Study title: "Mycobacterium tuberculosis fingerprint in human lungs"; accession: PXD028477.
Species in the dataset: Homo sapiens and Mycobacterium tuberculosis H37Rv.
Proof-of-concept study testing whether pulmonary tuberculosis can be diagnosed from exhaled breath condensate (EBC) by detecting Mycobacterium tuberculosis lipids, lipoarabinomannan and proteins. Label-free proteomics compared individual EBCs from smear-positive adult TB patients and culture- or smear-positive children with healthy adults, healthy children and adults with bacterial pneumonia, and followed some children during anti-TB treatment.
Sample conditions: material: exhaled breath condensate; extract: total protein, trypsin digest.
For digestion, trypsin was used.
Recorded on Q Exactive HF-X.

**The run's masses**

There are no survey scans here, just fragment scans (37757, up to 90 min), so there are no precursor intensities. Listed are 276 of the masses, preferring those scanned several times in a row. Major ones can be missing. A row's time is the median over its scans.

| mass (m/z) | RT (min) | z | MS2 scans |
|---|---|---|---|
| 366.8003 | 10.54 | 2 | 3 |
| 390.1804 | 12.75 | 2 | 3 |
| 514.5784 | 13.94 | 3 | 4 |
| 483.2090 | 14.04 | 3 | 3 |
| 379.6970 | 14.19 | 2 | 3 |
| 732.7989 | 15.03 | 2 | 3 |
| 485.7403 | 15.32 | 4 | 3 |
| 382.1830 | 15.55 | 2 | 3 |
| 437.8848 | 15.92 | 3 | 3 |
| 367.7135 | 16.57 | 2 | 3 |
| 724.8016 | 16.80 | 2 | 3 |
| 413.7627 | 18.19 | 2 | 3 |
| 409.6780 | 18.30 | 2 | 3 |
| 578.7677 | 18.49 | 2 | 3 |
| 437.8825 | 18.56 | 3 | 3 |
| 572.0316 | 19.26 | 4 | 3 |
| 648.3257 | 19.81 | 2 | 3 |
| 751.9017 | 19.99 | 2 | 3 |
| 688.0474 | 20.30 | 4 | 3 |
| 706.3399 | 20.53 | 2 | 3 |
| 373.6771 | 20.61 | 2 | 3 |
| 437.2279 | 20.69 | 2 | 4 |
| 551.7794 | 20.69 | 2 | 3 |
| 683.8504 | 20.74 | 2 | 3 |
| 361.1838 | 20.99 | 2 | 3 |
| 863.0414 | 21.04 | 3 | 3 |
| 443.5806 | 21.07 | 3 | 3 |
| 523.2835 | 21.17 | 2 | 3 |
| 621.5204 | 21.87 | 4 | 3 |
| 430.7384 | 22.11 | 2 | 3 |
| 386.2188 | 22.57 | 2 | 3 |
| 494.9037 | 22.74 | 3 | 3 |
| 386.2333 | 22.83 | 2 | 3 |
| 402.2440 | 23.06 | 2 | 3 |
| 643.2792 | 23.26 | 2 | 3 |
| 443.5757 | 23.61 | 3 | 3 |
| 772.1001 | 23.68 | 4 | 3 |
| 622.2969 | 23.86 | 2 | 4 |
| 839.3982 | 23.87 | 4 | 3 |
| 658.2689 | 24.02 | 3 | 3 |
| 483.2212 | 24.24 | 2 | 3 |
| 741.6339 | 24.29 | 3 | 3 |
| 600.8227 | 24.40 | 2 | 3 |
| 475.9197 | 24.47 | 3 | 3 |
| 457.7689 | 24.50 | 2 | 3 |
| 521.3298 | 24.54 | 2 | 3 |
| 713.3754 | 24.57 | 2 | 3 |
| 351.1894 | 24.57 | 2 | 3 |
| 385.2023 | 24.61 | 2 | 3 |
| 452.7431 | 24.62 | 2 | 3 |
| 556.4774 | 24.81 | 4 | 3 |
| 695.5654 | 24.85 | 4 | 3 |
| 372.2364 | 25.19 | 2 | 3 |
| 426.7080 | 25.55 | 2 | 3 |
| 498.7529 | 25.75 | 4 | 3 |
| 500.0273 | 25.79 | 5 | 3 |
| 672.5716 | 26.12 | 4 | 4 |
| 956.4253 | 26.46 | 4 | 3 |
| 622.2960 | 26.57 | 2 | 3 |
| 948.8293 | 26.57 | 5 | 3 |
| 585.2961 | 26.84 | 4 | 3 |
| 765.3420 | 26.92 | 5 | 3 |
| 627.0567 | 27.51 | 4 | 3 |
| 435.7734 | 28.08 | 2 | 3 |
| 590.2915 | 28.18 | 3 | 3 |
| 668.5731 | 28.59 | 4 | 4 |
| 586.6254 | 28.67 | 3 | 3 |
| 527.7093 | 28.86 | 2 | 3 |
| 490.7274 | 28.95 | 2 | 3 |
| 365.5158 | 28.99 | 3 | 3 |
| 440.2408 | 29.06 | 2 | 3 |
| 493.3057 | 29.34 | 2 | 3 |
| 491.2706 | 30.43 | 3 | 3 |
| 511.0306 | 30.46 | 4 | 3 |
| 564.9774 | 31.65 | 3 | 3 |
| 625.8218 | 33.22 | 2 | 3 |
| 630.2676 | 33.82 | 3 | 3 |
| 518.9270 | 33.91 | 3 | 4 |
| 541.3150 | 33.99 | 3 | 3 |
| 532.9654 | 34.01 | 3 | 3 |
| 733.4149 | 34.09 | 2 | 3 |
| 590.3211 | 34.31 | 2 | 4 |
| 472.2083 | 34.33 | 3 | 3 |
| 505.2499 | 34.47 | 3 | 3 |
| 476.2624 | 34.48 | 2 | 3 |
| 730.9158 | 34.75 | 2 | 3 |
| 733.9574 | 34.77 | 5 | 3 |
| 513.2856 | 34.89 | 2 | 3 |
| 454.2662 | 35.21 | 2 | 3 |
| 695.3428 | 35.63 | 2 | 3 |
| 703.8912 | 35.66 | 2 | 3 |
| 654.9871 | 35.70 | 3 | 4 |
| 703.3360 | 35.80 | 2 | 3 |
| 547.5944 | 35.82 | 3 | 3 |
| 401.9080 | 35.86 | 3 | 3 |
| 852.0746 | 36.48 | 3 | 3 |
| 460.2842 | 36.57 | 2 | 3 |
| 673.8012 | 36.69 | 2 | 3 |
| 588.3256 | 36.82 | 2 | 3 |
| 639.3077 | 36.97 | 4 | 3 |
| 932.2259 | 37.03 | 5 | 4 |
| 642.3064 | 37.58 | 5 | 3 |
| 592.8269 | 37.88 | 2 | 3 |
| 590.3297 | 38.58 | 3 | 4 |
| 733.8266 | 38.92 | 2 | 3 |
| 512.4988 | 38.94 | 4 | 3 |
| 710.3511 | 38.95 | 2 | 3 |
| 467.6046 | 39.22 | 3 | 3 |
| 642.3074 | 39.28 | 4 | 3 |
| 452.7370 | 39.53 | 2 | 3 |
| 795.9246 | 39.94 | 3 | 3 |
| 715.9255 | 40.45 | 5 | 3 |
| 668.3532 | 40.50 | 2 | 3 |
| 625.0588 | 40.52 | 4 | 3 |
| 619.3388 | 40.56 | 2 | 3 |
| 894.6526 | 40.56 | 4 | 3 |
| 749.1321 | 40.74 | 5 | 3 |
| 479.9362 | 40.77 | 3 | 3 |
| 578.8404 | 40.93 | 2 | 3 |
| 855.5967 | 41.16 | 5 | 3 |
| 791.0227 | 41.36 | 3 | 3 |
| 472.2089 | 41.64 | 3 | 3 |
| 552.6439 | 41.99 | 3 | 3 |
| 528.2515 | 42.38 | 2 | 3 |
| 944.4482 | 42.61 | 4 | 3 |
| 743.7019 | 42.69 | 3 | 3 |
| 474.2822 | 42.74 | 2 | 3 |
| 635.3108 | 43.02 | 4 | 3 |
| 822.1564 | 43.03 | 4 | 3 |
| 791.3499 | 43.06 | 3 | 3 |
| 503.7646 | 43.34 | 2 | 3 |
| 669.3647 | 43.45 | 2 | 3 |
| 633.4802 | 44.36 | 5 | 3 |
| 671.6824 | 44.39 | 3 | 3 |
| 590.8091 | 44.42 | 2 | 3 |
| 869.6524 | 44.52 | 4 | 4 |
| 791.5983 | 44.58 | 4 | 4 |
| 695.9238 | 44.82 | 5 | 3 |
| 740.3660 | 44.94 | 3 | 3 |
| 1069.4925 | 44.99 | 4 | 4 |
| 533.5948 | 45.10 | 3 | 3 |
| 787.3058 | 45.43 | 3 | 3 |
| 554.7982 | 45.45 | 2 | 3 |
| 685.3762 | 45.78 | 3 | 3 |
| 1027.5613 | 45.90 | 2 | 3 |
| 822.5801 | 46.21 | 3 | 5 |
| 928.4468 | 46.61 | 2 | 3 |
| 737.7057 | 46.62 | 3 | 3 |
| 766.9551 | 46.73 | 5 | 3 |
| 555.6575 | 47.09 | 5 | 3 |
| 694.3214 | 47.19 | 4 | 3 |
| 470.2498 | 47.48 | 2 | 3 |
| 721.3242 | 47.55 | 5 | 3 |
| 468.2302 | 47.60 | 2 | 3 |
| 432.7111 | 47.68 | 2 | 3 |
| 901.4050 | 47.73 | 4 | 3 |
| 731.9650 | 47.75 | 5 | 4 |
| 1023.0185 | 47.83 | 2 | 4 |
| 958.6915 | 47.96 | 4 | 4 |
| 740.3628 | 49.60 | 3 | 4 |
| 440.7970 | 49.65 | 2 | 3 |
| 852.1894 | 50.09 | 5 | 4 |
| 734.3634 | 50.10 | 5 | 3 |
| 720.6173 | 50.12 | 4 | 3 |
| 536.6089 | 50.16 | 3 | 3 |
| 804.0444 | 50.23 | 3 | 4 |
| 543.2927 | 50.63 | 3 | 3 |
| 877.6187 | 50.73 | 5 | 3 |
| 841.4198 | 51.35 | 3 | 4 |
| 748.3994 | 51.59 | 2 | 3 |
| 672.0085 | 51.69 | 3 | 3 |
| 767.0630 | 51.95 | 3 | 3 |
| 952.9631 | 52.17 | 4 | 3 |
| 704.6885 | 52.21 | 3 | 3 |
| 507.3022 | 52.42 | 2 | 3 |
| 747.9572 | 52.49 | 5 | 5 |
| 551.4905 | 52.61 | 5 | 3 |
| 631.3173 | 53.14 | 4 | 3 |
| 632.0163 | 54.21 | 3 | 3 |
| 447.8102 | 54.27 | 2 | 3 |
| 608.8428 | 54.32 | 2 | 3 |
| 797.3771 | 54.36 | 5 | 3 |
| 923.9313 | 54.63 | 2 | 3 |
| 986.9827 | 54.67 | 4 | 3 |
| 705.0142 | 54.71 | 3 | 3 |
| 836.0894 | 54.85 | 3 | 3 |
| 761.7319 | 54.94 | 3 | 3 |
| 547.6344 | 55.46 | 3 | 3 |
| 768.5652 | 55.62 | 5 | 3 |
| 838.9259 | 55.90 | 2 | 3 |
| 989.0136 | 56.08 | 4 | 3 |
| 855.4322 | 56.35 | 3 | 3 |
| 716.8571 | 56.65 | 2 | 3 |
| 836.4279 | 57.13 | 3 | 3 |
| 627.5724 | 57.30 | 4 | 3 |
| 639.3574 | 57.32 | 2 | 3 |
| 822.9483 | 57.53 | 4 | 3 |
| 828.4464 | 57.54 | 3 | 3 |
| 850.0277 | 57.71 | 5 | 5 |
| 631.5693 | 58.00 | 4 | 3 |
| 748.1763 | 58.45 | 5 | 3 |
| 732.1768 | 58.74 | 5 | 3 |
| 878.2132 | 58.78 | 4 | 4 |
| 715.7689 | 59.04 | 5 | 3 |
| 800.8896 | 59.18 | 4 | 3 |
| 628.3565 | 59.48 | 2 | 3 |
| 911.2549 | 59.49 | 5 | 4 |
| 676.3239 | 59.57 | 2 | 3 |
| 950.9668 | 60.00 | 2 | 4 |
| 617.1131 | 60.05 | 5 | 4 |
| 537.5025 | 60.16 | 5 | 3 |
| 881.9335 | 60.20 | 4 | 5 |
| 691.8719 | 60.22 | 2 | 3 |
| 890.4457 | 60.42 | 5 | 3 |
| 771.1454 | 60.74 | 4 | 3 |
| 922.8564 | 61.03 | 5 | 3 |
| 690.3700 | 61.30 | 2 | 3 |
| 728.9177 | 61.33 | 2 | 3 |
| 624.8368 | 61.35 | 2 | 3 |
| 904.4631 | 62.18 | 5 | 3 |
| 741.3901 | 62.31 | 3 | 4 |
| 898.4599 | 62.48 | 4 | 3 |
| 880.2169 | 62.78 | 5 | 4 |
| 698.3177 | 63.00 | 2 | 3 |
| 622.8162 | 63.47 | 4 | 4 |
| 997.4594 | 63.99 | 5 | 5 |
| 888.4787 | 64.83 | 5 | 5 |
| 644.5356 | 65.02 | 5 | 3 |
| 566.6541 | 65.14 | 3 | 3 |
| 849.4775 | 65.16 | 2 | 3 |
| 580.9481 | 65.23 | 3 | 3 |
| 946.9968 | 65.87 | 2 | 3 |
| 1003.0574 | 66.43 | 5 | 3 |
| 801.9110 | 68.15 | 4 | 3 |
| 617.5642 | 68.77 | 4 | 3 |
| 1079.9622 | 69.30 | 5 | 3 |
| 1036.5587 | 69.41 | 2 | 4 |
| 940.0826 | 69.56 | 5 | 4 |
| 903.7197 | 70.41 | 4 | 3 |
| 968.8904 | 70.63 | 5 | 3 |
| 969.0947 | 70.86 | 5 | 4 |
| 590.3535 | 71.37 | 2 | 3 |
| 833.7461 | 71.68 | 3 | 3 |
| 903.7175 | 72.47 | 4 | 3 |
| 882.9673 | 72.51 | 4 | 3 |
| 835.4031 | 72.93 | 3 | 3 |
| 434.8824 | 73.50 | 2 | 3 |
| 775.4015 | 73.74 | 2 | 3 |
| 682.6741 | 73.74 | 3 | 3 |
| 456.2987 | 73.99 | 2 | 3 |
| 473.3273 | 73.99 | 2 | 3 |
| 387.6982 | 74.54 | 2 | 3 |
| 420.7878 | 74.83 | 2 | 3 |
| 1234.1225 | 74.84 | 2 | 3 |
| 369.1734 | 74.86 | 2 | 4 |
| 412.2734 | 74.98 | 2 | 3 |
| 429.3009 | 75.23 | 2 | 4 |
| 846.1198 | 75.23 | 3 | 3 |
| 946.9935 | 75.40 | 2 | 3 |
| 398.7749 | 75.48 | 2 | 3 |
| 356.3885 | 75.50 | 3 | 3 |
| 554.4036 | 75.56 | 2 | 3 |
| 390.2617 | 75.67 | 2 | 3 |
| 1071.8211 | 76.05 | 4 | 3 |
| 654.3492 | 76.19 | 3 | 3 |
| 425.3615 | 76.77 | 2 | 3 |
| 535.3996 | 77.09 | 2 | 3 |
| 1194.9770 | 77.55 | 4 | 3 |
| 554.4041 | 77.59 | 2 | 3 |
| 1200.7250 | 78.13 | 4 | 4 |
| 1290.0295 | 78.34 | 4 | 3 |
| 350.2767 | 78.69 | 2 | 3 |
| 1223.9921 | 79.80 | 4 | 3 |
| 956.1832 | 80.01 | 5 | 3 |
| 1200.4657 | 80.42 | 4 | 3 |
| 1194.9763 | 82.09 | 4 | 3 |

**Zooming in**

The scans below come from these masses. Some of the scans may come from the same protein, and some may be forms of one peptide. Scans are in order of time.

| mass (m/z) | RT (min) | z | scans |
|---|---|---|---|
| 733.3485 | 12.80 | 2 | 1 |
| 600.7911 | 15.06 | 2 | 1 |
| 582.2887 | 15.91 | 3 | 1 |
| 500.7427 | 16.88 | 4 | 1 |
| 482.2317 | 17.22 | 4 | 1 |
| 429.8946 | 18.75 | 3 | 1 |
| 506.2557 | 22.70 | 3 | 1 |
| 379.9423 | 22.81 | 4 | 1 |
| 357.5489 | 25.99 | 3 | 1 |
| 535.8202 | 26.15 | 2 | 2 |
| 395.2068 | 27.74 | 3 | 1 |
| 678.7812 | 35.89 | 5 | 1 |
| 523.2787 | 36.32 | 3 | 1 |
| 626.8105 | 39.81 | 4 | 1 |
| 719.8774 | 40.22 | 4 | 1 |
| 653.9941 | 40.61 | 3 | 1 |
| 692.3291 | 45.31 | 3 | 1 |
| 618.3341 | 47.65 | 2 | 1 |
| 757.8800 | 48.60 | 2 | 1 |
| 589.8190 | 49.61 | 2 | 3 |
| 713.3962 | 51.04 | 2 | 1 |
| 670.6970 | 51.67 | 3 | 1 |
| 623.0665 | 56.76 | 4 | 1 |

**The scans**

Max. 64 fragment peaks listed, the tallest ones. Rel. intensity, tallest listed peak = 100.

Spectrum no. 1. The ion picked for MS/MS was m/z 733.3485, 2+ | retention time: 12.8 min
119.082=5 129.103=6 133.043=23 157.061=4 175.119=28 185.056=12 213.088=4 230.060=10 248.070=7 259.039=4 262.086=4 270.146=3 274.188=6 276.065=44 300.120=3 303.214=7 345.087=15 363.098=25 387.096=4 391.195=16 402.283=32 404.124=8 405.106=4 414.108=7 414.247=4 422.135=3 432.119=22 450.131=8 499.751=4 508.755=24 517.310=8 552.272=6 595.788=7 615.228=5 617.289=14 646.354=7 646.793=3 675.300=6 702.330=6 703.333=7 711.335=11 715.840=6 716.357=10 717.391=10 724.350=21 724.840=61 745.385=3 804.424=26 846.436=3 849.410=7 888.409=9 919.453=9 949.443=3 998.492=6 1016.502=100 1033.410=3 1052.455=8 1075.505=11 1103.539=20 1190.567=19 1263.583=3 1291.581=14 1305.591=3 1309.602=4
Best hit: VGTRCCTKPESER (confidence 0.99)
Explained peaks:
175.119,y1 +R
391.195,y3 +SE
617.289,y5 +PE
745.385,y6 +K
846.436,y7 +T
949.443,y8 +C
1052.455,y9 +C
1309.602,y11 +TR
414.247,b4
849.410,b8
1075.505,b10 +PE
1291.581,b12 +SE
646.793,y11-NH3++
675.300,y12-NH3++
129.103,a2
1263.583,a12
724.350,prec-H2O++
724.840,prec-NH3++

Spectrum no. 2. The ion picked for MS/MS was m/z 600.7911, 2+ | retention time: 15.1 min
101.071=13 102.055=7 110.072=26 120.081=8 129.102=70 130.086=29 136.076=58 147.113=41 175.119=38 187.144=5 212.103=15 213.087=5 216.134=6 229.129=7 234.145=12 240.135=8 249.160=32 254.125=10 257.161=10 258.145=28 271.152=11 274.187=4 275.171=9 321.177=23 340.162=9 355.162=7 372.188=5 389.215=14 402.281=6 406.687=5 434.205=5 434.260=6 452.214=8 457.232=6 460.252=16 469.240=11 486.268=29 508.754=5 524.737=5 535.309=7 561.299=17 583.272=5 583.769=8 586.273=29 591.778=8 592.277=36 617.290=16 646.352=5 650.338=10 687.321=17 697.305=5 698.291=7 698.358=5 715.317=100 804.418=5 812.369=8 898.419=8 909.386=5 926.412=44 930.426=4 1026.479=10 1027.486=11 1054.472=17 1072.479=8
Best hit: NRWEEPNQK (confidence 0.99)
Explained peaks:
147.113,y1 +K
275.171,y2 +Q
389.215,y3 +N
486.268,y4 +P
930.426,y7 +WEE
271.152,b2 +NR
457.232,b3 +W
586.273,b4 +E
715.317,b5 +E
812.369,b6 +P
406.687,b6++
926.412,b7 +N
1054.472,b8 +Q
129.102,y1-H2O
130.086,y1-NH3
257.161,y2-H2O
258.145,y2-NH3
372.188,y3-NH3
469.240,y4-NH3
254.125,b2-NH3
697.305,b5-H2O
698.291,b5-NH3
909.386,b7-NH3
687.321,a5
898.419,a7
1026.479,a8
592.277,prec-NH3++
212.103,internal-PN
340.162,internal-PNQ
101.071,imm(Q)
102.055,imm(E)
1027.486,a8 13C

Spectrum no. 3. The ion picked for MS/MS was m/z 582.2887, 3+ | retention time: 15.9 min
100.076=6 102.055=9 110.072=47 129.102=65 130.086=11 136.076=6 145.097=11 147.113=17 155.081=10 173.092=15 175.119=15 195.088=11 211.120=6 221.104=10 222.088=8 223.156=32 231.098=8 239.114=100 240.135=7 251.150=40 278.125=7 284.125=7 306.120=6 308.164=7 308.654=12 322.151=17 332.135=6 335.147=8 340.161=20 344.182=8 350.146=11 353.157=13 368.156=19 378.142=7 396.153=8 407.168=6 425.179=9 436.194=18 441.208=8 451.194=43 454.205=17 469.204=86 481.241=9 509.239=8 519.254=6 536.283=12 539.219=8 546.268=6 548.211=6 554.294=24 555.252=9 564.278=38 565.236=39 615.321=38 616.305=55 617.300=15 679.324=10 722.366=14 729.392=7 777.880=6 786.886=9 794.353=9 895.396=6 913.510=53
Best hit: ATEGQGSEQKIPGATN(+0.98)R (confidence 0.80)
Explained peaks:
175.119,y1 +R
519.254,y5
616.305,y6 +P
308.654,y6++
729.392,y7 +I
722.366,y14++
786.886,y15++ +E
173.092,b2 +AT
777.880,y15-H2O++
155.081,b2-H2O
284.125,b3-H2O
469.204,b5-H2O
145.097,a2
102.055,imm(E)

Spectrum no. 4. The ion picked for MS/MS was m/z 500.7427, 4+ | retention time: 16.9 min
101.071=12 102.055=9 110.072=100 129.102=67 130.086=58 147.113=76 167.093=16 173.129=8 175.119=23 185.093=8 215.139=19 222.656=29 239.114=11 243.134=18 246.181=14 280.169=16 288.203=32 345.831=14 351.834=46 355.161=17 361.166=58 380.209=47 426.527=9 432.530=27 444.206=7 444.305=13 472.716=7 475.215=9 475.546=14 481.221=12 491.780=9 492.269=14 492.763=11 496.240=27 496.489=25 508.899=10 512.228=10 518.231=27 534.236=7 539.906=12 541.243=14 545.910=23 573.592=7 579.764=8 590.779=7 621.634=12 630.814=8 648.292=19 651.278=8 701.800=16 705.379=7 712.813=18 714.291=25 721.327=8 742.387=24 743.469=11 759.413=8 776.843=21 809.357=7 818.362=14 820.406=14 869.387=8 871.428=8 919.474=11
Best hit: HTTERDFH(+57.02)VDEQTTVK (confidence 0.70)
Explained peaks:
147.113,y1 +K
246.181,y2 +V
705.379,y6
820.406,y7 +D
919.474,y8 +V
630.814,y10++ +FH(+57.02)
621.634,y15+++
239.114,b2 +HT
444.206,b7++
541.243,b8++ +H(+57.02)
361.166,b8+++
590.779,b9++ +V
648.292,b10++ +D
432.530,b10+++
712.813,b11++ +E
475.546,b11+++
776.843,b12++ +Q
518.231,b12+++
129.102,y1-H2O
130.086,y1-NH3
869.387,b7-H2O
818.362,b13-H2O++
496.240,prec-H2O++++
496.489,prec-NH3++++
101.071,imm(Q)
102.055,imm(E)
110.072,imm(H)

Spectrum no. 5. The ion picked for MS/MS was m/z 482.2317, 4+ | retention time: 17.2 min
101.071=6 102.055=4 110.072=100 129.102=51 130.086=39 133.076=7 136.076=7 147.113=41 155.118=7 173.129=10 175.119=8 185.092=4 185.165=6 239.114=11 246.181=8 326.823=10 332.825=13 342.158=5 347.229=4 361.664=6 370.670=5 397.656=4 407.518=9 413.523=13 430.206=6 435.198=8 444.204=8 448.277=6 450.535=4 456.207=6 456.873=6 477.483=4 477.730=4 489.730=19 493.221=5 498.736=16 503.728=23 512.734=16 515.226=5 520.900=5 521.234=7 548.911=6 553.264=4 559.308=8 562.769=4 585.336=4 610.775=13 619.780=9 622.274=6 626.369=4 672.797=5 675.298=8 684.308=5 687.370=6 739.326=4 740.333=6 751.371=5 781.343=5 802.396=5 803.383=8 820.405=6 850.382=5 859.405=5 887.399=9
Best hit: HTTERDFHVDEQ(-17.03)TTVK (confidence 0.90)
Explained peaks:
147.113,y1 +K
246.181,y2 +V
347.229,y3 +T
448.277,y4 +T
559.308,y5 +Q(-17.03)
803.383,y7 +DE
239.114,b2 +HT
740.333,b6
370.670,b6++
887.399,b7 +F
444.204,b7++
512.734,b8++ +H
342.158,b8+++
619.780,b10++ +VD
413.523,b10+++
684.308,b11++ +E
129.102,y1-H2O
130.086,y1-NH3
361.664,b6-H2O++
435.198,b7-H2O++
503.728,b8-H2O++
553.264,b9-H2O++
610.775,b10-H2O++
675.298,b11-H2O++
781.343,b13-H2O++
859.405,a7
477.730,prec-H2O++++
102.055,imm(E)
110.072,imm(H)

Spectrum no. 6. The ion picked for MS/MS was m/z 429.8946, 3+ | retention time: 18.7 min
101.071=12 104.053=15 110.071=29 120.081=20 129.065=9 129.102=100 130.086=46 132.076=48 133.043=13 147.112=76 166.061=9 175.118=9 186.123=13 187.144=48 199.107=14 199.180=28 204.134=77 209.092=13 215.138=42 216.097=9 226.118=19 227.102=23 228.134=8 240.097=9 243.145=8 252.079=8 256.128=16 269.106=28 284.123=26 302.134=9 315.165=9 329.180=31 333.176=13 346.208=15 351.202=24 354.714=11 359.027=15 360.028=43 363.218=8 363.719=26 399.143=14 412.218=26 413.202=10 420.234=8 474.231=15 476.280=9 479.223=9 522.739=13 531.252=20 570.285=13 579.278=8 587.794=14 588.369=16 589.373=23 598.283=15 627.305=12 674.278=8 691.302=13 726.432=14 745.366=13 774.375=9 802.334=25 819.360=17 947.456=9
Best hit: ILNKQQD(-18.01)DFGK (confidence 0.45); or ILNKQQDD(-18.01)FGK (confidence 0.45)
The site of the modification is ambiguous.
Explained peaks (best match):
147.112,y1 +K
204.134,y2 +G
351.202,y3 +F
691.302,y6 +QD(-18.01)D
819.360,y7 +Q
947.456,y8 +K
474.231,y8++
531.252,y9++ +N
587.794,y10++ +L
363.218,b6++
129.102,y1-H2O
130.086,y1-NH3
186.123,y2-H2O
674.278,y6-NH3
802.334,y7-NH3
522.739,y9-NH3++
579.278,y10-NH3++
199.180,a2
101.071,imm(Q)
120.081,imm(F)

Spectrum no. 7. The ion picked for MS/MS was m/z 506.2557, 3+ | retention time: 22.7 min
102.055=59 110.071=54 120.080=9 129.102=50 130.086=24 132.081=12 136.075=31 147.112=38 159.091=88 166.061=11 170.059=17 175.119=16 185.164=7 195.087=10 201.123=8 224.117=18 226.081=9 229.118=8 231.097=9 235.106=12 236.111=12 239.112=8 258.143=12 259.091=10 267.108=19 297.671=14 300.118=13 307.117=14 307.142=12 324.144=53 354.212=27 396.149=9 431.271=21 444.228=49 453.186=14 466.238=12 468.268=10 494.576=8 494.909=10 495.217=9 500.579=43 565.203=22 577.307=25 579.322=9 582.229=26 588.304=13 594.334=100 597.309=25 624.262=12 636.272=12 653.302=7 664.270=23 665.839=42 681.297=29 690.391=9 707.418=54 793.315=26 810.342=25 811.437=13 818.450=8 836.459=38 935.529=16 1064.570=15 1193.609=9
Best hit: WHEEVEIYRQK (confidence 0.99)
Explained peaks:
147.112,y1 +K
431.271,y3 +RQ
594.334,y4 +Y
297.671,y4++
707.418,y5 +I
354.212,y5++
836.459,y6 +E
935.529,y7 +V
468.268,y7++
1064.570,y8 +E
1193.609,y9 +E
597.309,y9++
665.839,y10++ +H
444.228,y10+++
324.144,b2 +WH
453.186,b3 +E
582.229,b4 +E
681.297,b5 +V
810.342,b6 +E
129.102,y1-H2O
130.086,y1-NH3
258.143,y2-NH3
577.307,y4-NH3
690.391,y5-NH3
818.450,y6-H2O
588.304,y9-H2O++
653.302,a5
500.579,prec-NH3+++
201.123,internal-EV-CO
229.118,internal-EV
231.097,internal-EE-CO
239.112,internal-HE-CO
259.091,internal-EE
267.108,internal-HE
396.149,internal-HEE
495.217,internal-HEEV
102.055,imm(E)
110.071,imm(H)
136.075,imm(Y)
159.091,imm(W)

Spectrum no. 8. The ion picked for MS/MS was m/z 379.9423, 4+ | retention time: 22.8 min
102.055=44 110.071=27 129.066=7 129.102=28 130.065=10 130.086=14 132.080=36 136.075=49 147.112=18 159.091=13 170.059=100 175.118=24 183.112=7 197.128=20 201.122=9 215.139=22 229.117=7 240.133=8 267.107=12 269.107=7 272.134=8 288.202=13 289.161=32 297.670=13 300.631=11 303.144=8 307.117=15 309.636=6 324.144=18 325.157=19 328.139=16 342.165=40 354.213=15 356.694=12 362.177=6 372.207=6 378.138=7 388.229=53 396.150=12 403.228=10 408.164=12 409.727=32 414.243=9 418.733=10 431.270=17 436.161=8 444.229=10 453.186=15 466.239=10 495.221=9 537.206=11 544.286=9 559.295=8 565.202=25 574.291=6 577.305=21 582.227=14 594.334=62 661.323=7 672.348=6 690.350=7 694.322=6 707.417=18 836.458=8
The same neutral mass as scan 7, at another charge and at about the same time. Recurring here: that scan's y1, y3, y4, y4++, y5, y5++, y6 and y10+++.
Best hit: WHEEVEIYRQK (confidence 0.99)
Explained peaks:
147.112,y1 +K
431.270,y3 +RQ
594.334,y4 +Y
297.670,y4++
707.417,y5 +I
354.213,y5++
836.458,y6 +E
418.733,y6++
444.229,y10+++
324.144,b2 +WH
453.186,b3 +E
582.227,b4 +E
129.102,y1-H2O
130.086,y1-NH3
414.243,y3-NH3
577.305,y4-NH3
409.727,y6-H2O++
378.138,internal-HEE-H2O
396.150,internal-HEE
495.221,internal-HEEV
102.055,imm(E)
110.071,imm(H)
136.075,imm(Y)
159.091,imm(W)

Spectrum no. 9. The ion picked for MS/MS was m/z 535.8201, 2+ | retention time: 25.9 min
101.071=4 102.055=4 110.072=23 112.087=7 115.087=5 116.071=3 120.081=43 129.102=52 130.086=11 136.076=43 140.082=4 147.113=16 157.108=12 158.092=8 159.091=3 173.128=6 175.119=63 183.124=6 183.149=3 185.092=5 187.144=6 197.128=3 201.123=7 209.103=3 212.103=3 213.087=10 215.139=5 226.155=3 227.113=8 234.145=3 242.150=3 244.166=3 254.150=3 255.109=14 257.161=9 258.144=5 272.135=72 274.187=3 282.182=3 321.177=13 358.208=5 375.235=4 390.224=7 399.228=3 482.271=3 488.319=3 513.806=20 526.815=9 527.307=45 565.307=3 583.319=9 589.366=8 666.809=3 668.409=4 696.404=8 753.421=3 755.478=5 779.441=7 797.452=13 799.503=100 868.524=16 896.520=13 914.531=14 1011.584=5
Best hit: RDPLTITVR (confidence 0.99)
Explained peaks:
175.119,y1 +R
274.187,y2 +V
375.235,y3 +T
488.319,y4 +I
589.366,y5 +T
799.503,y7 +PL
914.531,y8 +D
272.135,b2 +RD
482.271,b4 +PL
583.319,b5 +T
696.404,b6 +I
797.452,b7 +T
399.228,b7++
896.520,b8 +V
157.108,y1-H2O
158.092,y1-NH3
257.161,y2-NH3
358.208,y3-NH3
255.109,b2-NH3
565.307,b5-H2O
779.441,b7-H2O
390.224,b7-H2O++
668.409,a6
868.524,a8
526.815,prec-H2O++
527.307,prec-NH3++
173.128,internal-TV-CO
185.092,internal-DP-CO
187.144,internal-LT-CO
197.128,internal-LT-H2O
201.123,internal-TV
213.087,internal-DP
215.139,internal-LT
112.087,imm(R-NH3)

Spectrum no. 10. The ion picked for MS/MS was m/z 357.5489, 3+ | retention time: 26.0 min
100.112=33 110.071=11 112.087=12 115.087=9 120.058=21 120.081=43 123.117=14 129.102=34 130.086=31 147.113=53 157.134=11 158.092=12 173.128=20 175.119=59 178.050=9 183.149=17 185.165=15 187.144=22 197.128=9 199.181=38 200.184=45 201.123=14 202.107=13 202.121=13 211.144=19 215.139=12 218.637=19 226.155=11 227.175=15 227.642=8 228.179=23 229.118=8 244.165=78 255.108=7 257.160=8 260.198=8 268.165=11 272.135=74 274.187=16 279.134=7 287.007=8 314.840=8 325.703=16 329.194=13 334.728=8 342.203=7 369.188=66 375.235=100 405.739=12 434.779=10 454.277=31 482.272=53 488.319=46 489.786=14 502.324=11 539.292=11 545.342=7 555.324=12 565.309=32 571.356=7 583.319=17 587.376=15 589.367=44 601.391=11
Same neutral mass as scan 9, at another charge and at about the same time. The peaks in common include scan 9's b2, b4, b5, y1, y2, y3, y4 and y5.
Best hit: RDPLTITVR (confidence 0.99)
Explained peaks:
175.119,y1 +R
274.187,y2 +V
375.235,y3 +T
488.319,y4 +I
589.367,y5 +T
272.135,b2 +RD
369.188,b3 +P
482.272,b4 +L
583.319,b5 +T
158.092,y1-NH3
257.160,y2-NH3
571.356,y5-H2O
255.108,b2-NH3
565.309,b5-H2O
454.277,a4
555.324,a5
112.087,imm(R-NH3)

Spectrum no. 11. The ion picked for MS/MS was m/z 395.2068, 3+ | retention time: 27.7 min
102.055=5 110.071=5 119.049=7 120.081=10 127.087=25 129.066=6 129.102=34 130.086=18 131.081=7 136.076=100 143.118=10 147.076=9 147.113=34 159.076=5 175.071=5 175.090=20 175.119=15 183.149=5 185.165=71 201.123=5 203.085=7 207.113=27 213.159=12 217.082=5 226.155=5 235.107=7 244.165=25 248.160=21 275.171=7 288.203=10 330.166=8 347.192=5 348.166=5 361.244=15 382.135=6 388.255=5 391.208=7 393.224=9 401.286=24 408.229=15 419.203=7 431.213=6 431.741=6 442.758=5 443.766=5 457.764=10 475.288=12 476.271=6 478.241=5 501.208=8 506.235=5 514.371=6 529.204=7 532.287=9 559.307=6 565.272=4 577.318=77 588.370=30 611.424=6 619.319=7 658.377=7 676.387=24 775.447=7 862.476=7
Best hit: YASSAN(-17.03)LHLPK (confidence 0.65)
Explained peaks:
147.113,y1 +K
244.165,y2 +P
775.447,y7
862.476,y8 +S
431.741,y8++
235.107,b2 +YA
129.102,y1-H2O
130.086,y1-NH3
226.155,y2-H2O
207.113,a2
348.166,internal-N(-17.03)LH
419.203,internal-AN(-17.03)LH
110.071,imm(H)
136.076,imm(Y)

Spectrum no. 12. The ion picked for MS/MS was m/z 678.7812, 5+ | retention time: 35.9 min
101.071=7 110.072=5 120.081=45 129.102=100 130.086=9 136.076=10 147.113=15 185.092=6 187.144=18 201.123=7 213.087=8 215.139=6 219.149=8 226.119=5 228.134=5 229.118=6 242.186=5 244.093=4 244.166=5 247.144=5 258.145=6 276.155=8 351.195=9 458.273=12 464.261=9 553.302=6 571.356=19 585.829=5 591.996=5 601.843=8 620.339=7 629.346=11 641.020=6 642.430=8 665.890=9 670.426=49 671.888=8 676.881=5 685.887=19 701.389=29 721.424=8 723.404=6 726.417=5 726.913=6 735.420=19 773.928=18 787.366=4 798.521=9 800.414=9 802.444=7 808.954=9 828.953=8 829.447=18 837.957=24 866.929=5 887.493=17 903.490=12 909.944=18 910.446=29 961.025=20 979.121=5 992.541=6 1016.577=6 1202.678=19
Best hit: RTTVLVKNEESLVFVQTDKPIYKPEQTVK (confidence 0.99)
Explained peaks:
147.113,y1 +K
701.389,y6
351.195,y6++
992.541,y8 +YK
1202.678,y10 +PI
601.843,y10++
665.890,y11++ +K
723.404,y12++ +D
773.928,y13++ +T
837.957,y14++ +Q
887.493,y15++ +V
591.996,y15+++
961.025,y16++ +F
641.020,y16+++
458.273,b4
571.356,b5 +L
670.426,b6 +V
798.521,b7 +K
585.829,b10++ +NEE
629.346,b11++ +S
685.887,b12++ +L
735.420,b13++ +V
808.954,b14++ +F
129.102,y1-H2O
130.086,y1-NH3
828.953,y14-H2O++
829.447,y14-NH3++
620.339,b11-H2O++
676.881,b12-H2O++
726.417,b13-H2O++
726.913,b13-NH3++
642.430,a6
201.123,internal-TV
219.149,internal-VF-CO
228.134,internal-VQ
244.093,internal-NE
247.144,internal-VF
101.071,imm(Q)
120.081,imm(F)
136.076,imm(Y)

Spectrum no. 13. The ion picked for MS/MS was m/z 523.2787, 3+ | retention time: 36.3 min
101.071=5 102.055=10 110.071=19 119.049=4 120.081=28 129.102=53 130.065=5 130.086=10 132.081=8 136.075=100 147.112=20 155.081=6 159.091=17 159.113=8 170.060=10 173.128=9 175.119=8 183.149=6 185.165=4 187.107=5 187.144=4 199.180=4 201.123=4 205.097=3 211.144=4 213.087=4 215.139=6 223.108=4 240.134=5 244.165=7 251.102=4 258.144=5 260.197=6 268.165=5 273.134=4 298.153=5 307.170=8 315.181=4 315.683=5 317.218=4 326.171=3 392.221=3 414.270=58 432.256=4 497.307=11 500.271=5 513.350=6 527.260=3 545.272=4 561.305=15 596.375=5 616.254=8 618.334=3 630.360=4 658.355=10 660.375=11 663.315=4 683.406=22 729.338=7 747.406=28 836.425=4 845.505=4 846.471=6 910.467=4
Best hit: WKETLYSVM(+15.99)PGLK (confidence 0.99)
Explained peaks:
147.112,y1 +K
260.197,y2 +L
317.218,y3 +G
159.113,y3++
414.270,y4 +P
561.305,y5 +M(+15.99)
660.375,y6 +V
747.406,y7 +S
910.467,y8 +Y
315.181,b2 +WK
545.272,b4 +ET
658.355,b5 +L
129.102,y1-H2O
130.086,y1-NH3
497.307,y5-CH4SO
596.375,y6-CH4SO
683.406,y7-CH4SO
846.471,y8-CH4SO
298.153,b2-NH3
527.260,b4-H2O
630.360,a5
155.081,internal-PG
187.107,internal-SV
187.144,internal-TL-CO
215.139,internal-TL
223.108,internal-YS-CO
240.134,internal-KE-H2O
251.102,internal-YS
258.144,internal-KE
268.165,internal-PGL
102.055,imm(E)
136.075,imm(Y)
159.091,imm(W)

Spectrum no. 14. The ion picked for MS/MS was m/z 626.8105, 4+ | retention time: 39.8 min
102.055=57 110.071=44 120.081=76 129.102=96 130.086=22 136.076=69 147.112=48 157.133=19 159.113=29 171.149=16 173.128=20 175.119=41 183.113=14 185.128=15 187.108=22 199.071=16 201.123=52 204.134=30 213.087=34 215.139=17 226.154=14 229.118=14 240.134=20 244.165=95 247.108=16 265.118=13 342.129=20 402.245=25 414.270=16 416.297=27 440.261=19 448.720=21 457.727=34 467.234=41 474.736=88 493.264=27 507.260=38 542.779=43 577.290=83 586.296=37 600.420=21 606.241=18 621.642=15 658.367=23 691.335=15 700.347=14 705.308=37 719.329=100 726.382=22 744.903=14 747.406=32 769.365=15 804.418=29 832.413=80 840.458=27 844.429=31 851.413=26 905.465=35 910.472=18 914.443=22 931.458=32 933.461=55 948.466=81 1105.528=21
Best hit: DLRHTFSGVASVESSSGEAFHVGK (confidence 0.99)
Explained peaks:
147.112,y1 +K
204.134,y2 +G
440.261,y4 +HV
658.367,y6 +AF
844.429,y8 +GE
931.458,y9 +S
1105.528,y11 +SS
229.118,b2 +DL
914.443,b8
457.727,b8++
507.260,b9++ +V
542.779,b10++ +A
586.296,b11++ +S
700.347,b13++ +VE
467.234,b13+++
129.102,y1-H2O
130.086,y1-NH3
187.108,y2-NH3
448.720,b8-H2O++
577.290,b11-H2O++
201.123,a2
102.055,imm(E)
110.071,imm(H)
120.081,imm(F)

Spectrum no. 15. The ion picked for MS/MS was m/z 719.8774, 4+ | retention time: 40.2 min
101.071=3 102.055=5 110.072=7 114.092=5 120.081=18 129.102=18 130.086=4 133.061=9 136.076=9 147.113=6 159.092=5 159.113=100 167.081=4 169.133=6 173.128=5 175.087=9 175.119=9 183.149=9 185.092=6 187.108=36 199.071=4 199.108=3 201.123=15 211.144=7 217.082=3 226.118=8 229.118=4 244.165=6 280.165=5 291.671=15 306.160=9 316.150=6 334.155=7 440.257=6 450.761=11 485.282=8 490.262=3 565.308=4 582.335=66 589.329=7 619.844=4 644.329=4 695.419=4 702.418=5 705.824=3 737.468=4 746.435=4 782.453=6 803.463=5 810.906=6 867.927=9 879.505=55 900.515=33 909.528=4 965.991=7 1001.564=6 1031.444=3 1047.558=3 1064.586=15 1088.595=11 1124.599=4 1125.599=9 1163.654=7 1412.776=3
Best hit: SVESSSGEAFHVGKTPIVGQPSIPGGPVR (confidence 0.90)
Explained peaks:
175.119,y1 +R
485.282,y5
582.335,y6 +P
291.671,y6++
695.419,y7 +I
782.453,y8 +S
879.505,y9 +P
440.257,y9++
1064.586,y11 +GQ
1163.654,y12 +V
187.108,b2 +SV
316.150,b3 +E
565.308,y6-NH3
1047.558,y11-NH3
159.113,a2
167.081,internal-PS-H2O
173.128,internal-SI-CO
183.149,internal-PI-CO
185.092,internal-PS
199.071,internal-ES-H2O
199.108,internal-TP
201.123,internal-SI
211.144,internal-PI
217.082,internal-ES
226.118,internal-QP
229.118,internal-VE
101.071,imm(Q)
102.055,imm(E)
110.072,imm(H)
120.081,imm(F)

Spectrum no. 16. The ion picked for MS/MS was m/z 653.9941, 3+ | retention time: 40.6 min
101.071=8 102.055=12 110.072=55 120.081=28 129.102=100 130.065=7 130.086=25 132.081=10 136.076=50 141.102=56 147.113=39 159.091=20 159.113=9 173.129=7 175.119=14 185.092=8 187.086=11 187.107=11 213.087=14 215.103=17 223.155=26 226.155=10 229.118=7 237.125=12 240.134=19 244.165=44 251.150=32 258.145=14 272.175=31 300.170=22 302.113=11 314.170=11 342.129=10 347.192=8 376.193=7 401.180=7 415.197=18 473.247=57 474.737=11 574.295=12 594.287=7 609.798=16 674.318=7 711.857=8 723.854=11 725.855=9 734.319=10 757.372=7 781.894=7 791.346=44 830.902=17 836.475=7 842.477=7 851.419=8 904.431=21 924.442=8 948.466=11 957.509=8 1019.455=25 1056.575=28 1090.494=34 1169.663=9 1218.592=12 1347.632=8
Best hit: IWDVVEKADIGC(+57.02)TPGSGR (confidence 0.99)
Explained peaks:
175.119,y1 +R
376.193,y4 +GSG
473.247,y5 +P
237.125,y5++
574.295,y6 +T
734.319,y7 +C(+57.02)
791.346,y8 +G
904.431,y9 +I
1019.455,y10 +D
1090.494,y11 +A
1218.592,y12 +K
609.798,y12++
1347.632,y13 +E
674.318,y13++
723.854,y14++ +V
830.902,y16++ +DV
300.170,b2 +IW
415.197,b3 +D
272.175,a2
314.170,internal-DVV
401.180,internal-WDV
102.055,imm(E)
159.091,imm(W)

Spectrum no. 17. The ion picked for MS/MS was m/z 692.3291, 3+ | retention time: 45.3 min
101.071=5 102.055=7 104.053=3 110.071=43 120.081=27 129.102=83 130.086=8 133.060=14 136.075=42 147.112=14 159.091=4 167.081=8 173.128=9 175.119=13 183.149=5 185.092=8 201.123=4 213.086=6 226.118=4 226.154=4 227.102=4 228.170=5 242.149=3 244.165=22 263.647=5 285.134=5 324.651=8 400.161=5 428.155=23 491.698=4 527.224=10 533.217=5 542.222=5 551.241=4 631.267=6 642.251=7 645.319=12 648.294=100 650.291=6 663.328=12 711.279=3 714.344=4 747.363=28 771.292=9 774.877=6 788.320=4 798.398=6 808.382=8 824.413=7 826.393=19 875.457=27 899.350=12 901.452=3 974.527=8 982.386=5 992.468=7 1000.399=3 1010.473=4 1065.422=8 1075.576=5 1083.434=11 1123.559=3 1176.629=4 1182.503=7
Best hit: (+27.99)-DFHVDEQTTVKVPMMNR (confidence 0.65)
Explained peaks:
175.119,y1 +R
551.241,y4 +MMN
648.294,y5 +P
324.651,y5++
747.363,y6 +V
875.457,y7 +K
974.527,y8 +V
1075.576,y9 +T
1176.629,y10 +T
774.877,y13++ +DEQ
824.413,y14++ +V
428.155,b3 +(+27.99)-DFH
527.224,b4 +V
642.251,b5 +D
771.292,b6 +E
899.350,b7 +Q
1000.399,b8 +T
714.344,b12++
631.267,y5-NH3
982.386,b8-H2O
491.698,b8-H2O++
1083.434,b9-H2O
542.222,b9-H2O++
1182.503,b10-H2O
400.161,a3
173.128,internal-TV-CO
201.123,internal-TV
228.170,internal-VK
285.134,internal-FH
101.071,imm(Q)
102.055,imm(E)
104.053,imm(M)
110.071,imm(H)
120.081,imm(F)

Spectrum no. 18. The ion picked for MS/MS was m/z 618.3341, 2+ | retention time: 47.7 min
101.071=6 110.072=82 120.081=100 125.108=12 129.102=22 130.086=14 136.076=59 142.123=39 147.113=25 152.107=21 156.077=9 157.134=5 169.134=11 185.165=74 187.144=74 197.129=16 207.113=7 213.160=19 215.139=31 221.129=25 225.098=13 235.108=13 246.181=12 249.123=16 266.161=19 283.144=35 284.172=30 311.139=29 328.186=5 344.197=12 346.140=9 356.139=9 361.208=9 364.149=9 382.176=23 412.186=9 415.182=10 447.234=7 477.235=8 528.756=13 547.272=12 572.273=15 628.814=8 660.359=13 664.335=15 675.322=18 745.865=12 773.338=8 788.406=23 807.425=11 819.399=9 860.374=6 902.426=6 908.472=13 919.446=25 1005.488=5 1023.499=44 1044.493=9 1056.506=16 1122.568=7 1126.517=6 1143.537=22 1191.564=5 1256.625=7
Best hit: LVDTFLE(+57.02)DVK (confidence 0.40)
Explained peaks:
147.113,y1 +K
246.181,y2 +V
361.208,y3 +D
547.272,y4 +E(+57.02)
660.359,y5 +L
807.425,y6 +F
908.472,y7 +T
1023.499,y8 +D
1122.568,y9 +V
213.160,b2 +LV
328.186,b3 +D
129.102,y1-H2O
130.086,y1-NH3
1005.488,y8-H2O
185.165,a2
346.140,internal-DTF-H2O
364.149,internal-DTF
415.182,internal-LE(+57.02)D
477.235,internal-DTFL
120.081,imm(F)

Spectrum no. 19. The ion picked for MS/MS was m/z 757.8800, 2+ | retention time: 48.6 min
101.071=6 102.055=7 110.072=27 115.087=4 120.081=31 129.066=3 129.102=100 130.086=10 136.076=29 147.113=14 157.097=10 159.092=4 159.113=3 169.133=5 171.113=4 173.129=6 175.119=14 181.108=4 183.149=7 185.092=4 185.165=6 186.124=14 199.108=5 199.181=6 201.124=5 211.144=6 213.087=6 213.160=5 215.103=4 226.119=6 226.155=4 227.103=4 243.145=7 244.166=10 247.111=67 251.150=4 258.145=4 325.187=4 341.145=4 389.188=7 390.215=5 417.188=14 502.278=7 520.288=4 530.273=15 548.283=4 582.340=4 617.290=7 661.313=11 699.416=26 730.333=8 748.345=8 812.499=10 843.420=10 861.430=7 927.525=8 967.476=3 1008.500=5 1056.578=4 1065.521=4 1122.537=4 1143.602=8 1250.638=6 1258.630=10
Best hit: EPAHLMSLFGGKPM (confidence 0.60)
From: Gelsolin (GSN, P06396), if the peptide is right
Explained peaks:
247.111,y2 +PM
967.476,y9
227.103,b2 +EP
548.283,b5 +AHL
417.188,b4-H2O
530.273,b5-H2O
661.313,b6-H2O
748.345,b7-H2O
861.430,b8-H2O
1008.500,b9-H2O
1065.521,b10-H2O
1122.537,b11-H2O
1250.638,b12-H2O
102.055,a1
199.108,a2
520.288,a5
243.145,internal-GGK
390.215,internal-FGGK
110.072,imm(H)
120.081,imm(F)

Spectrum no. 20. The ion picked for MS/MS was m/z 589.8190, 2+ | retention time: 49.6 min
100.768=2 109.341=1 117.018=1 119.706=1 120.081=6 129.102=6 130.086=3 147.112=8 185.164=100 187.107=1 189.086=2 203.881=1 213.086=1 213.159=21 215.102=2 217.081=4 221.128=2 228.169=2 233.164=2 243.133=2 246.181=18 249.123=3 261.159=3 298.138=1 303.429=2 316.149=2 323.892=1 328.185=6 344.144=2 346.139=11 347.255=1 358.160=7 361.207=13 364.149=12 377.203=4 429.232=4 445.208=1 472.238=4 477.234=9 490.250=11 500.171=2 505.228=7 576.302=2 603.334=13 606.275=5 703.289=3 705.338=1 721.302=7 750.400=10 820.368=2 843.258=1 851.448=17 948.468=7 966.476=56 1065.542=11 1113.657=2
Best hit: LVDTFLEDVK (confidence 0.99)
Explained peaks:
147.112,y1 +K
246.181,y2 +V
361.207,y3 +D
490.250,y4 +E
603.334,y5 +L
750.400,y6 +F
851.448,y7 +T
966.476,y8 +D
1065.542,y9 +V
213.159,b2 +LV
328.185,b3 +D
429.232,b4 +T
576.302,b5 +F
129.102,y1-H2O
130.086,y1-NH3
228.169,y2-H2O
472.238,y4-H2O
948.468,y8-H2O
185.164,a2
187.107,internal-VD-CO
189.086,internal-DT-CO
215.102,internal-VD
217.081,internal-DT
221.128,internal-TF-CO
233.164,internal-FL-CO
243.133,internal-LE
249.123,internal-TF
261.159,internal-FL
298.138,internal-VDT-H2O
316.149,internal-VDT
344.144,internal-EDV
346.139,internal-DTF-H2O
358.160,internal-LED
364.149,internal-DTF
477.234,internal-DTFL
505.228,internal-FLED
120.081,imm(F)

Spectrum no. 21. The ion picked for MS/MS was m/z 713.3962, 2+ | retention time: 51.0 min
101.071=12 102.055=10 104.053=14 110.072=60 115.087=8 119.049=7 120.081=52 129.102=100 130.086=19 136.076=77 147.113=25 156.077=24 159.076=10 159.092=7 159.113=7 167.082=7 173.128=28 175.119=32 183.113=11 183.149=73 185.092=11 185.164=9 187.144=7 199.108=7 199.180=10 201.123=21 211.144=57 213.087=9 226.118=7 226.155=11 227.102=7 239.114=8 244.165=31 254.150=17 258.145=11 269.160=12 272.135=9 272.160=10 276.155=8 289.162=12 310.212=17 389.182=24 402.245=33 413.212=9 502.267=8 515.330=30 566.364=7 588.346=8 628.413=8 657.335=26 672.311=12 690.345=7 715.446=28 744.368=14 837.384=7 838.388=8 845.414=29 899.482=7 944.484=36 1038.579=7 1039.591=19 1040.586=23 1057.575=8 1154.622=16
Best hit: TGIPIVTSPYQIH (confidence 0.90)
Explained peaks:
156.077,y1 +H
269.160,y2 +I
657.335,y5 +PYQ
744.368,y6 +S
845.414,y7 +T
944.484,y8 +V
1057.575,y9 +I
1154.622,y10 +P
159.076,b2 +TG
272.160,b3 +I
254.150,b3-H2O
244.165,a3
310.212,internal-PIV
389.182,internal-PYQ
502.267,internal-PYQI
101.071,imm(Q)
110.072,imm(H)
136.076,imm(Y)

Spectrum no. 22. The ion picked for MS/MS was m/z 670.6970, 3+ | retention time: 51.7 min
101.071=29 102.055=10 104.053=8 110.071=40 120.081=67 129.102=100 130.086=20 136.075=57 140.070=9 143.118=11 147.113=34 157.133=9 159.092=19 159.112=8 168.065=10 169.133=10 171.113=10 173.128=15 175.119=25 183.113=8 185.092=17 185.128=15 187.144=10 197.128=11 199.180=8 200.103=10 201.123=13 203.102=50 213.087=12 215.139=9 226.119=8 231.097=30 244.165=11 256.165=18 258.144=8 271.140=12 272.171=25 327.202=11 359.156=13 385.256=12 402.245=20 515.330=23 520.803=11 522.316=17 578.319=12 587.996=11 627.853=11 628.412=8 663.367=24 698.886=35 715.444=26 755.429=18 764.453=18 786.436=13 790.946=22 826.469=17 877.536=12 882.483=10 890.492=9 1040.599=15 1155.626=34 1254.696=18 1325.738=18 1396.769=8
Best hit: TEQAALAAVDYINKHLPR (confidence 0.99)
Explained peaks:
175.119,y1 +R
272.171,y2 +P
385.256,y3 +L
522.316,y4 +H
764.453,y6 +NK
877.536,y7 +I
1040.599,y8 +Y
520.803,y8++
1155.626,y9 +D
578.319,y9++
1254.696,y10 +V
627.853,y10++
1325.738,y11 +A
663.367,y11++
1396.769,y12 +A
698.886,y12++
755.429,y13++ +L
790.946,y14++ +A
826.469,y15++ +A
890.492,y16++ +Q
231.097,b2 +TE
359.156,b3 +Q
213.087,b2-H2O
203.102,a2
143.118,internal-AV-CO
157.133,internal-AL-CO
171.113,internal-AV
185.128,internal-AL
200.103,internal-QA
256.165,internal-AAL
271.140,internal-QAA
327.202,internal-AALA
101.071,imm(Q)
102.055,imm(E)
110.071,imm(H)
136.075,imm(Y)

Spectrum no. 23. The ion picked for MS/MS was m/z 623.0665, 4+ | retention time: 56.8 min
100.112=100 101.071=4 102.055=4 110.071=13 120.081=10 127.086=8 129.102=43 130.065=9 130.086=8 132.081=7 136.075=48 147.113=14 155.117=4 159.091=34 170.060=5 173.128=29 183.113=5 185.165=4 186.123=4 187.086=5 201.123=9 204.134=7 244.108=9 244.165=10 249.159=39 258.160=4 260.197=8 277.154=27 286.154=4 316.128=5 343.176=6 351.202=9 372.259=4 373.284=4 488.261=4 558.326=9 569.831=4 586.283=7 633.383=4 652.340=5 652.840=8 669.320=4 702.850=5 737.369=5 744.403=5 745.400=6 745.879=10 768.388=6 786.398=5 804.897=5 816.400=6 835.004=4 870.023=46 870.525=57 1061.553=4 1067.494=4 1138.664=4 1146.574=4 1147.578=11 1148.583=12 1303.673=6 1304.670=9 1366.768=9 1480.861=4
Best hit: TVGGKEDVIWE(-18.01)LLNHAQEHFGK (confidence 0.15); or TVGGKED(-18.01)VIWELLNHAQEHFGK (confidence 0.15); or TVGGKE(-18.01)DVIWELLNHAQEHFGK (confidence 0.05)
The site of the modification is ambiguous.
Explained peaks (best match):
147.113,y1 +K
204.134,y2 +G
351.202,y3 +F
488.261,y4 +H
816.400,y7 +AQE
1067.494,y9 +NH
702.850,y12++ +E(-18.01)LL
201.123,b2 +TV
786.398,b8
129.102,y1-H2O
130.086,y1-NH3
186.123,y2-H2O
183.113,b2-H2O
669.320,b7-H2O
768.388,b8-H2O
173.128,a2
101.071,imm(Q)
102.055,imm(E)
110.071,imm(H)
120.081,imm(F)
159.091,imm(W)

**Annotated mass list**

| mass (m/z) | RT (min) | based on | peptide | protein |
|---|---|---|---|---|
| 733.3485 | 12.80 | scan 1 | VGTRCCTKPESER | - |
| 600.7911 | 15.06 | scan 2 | NRWEEPNQK | - |
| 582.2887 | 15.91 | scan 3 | ATEGQGSEQKIPGATN(+0.98)R (uncertain) | - |
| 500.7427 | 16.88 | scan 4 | HTTERDFH(+57.02)VDEQTTVK (uncertain) | - |
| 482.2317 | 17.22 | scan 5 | HTTERDFHVDEQ(-17.03)TTVK | - |
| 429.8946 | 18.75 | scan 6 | ILNKQQD(-18.01)DFGK (site uncertain) | - |
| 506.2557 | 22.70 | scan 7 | WHEEVEIYRQK | - |
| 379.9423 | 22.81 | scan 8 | WHEEVEIYRQK | - |
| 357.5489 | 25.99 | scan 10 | RDPLTITVR | - |
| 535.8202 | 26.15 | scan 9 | RDPLTITVR | - |
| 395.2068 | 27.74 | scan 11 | YASSAN(-17.03)LHLPK (uncertain) | - |
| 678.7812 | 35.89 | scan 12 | RTTVLVKNEESLVFVQTDKPIYKPEQTVK | - |
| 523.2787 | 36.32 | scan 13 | WKETLYSVM(+15.99)PGLK | - |
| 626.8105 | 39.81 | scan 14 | DLRHTFSGVASVESSSGEAFHVGK | - |
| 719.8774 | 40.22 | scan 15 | SVESSSGEAFHVGKTPIVGQPSIPGGPVR | - |
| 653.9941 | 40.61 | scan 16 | IWDVVEKADIGC(+57.02)TPGSGR | - |
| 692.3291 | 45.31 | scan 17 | (+27.99)-DFHVDEQTTVKVPMMNR (uncertain) | - |
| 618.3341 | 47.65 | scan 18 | LVDTFLE(+57.02)DVK (only a guess) | - |
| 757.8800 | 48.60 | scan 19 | EPAHLMSLFGGKPM (uncertain) | GSN, if the peptide is right |
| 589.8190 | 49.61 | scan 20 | LVDTFLEDVK | - |
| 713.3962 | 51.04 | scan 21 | TGIPIVTSPYQIH | - |
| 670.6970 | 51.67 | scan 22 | TEQAALAAVDYINKHLPR | - |
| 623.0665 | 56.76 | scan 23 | TVGGKEDVIWE(-18.01)LLNHAQEHFGK (only a guess) | - |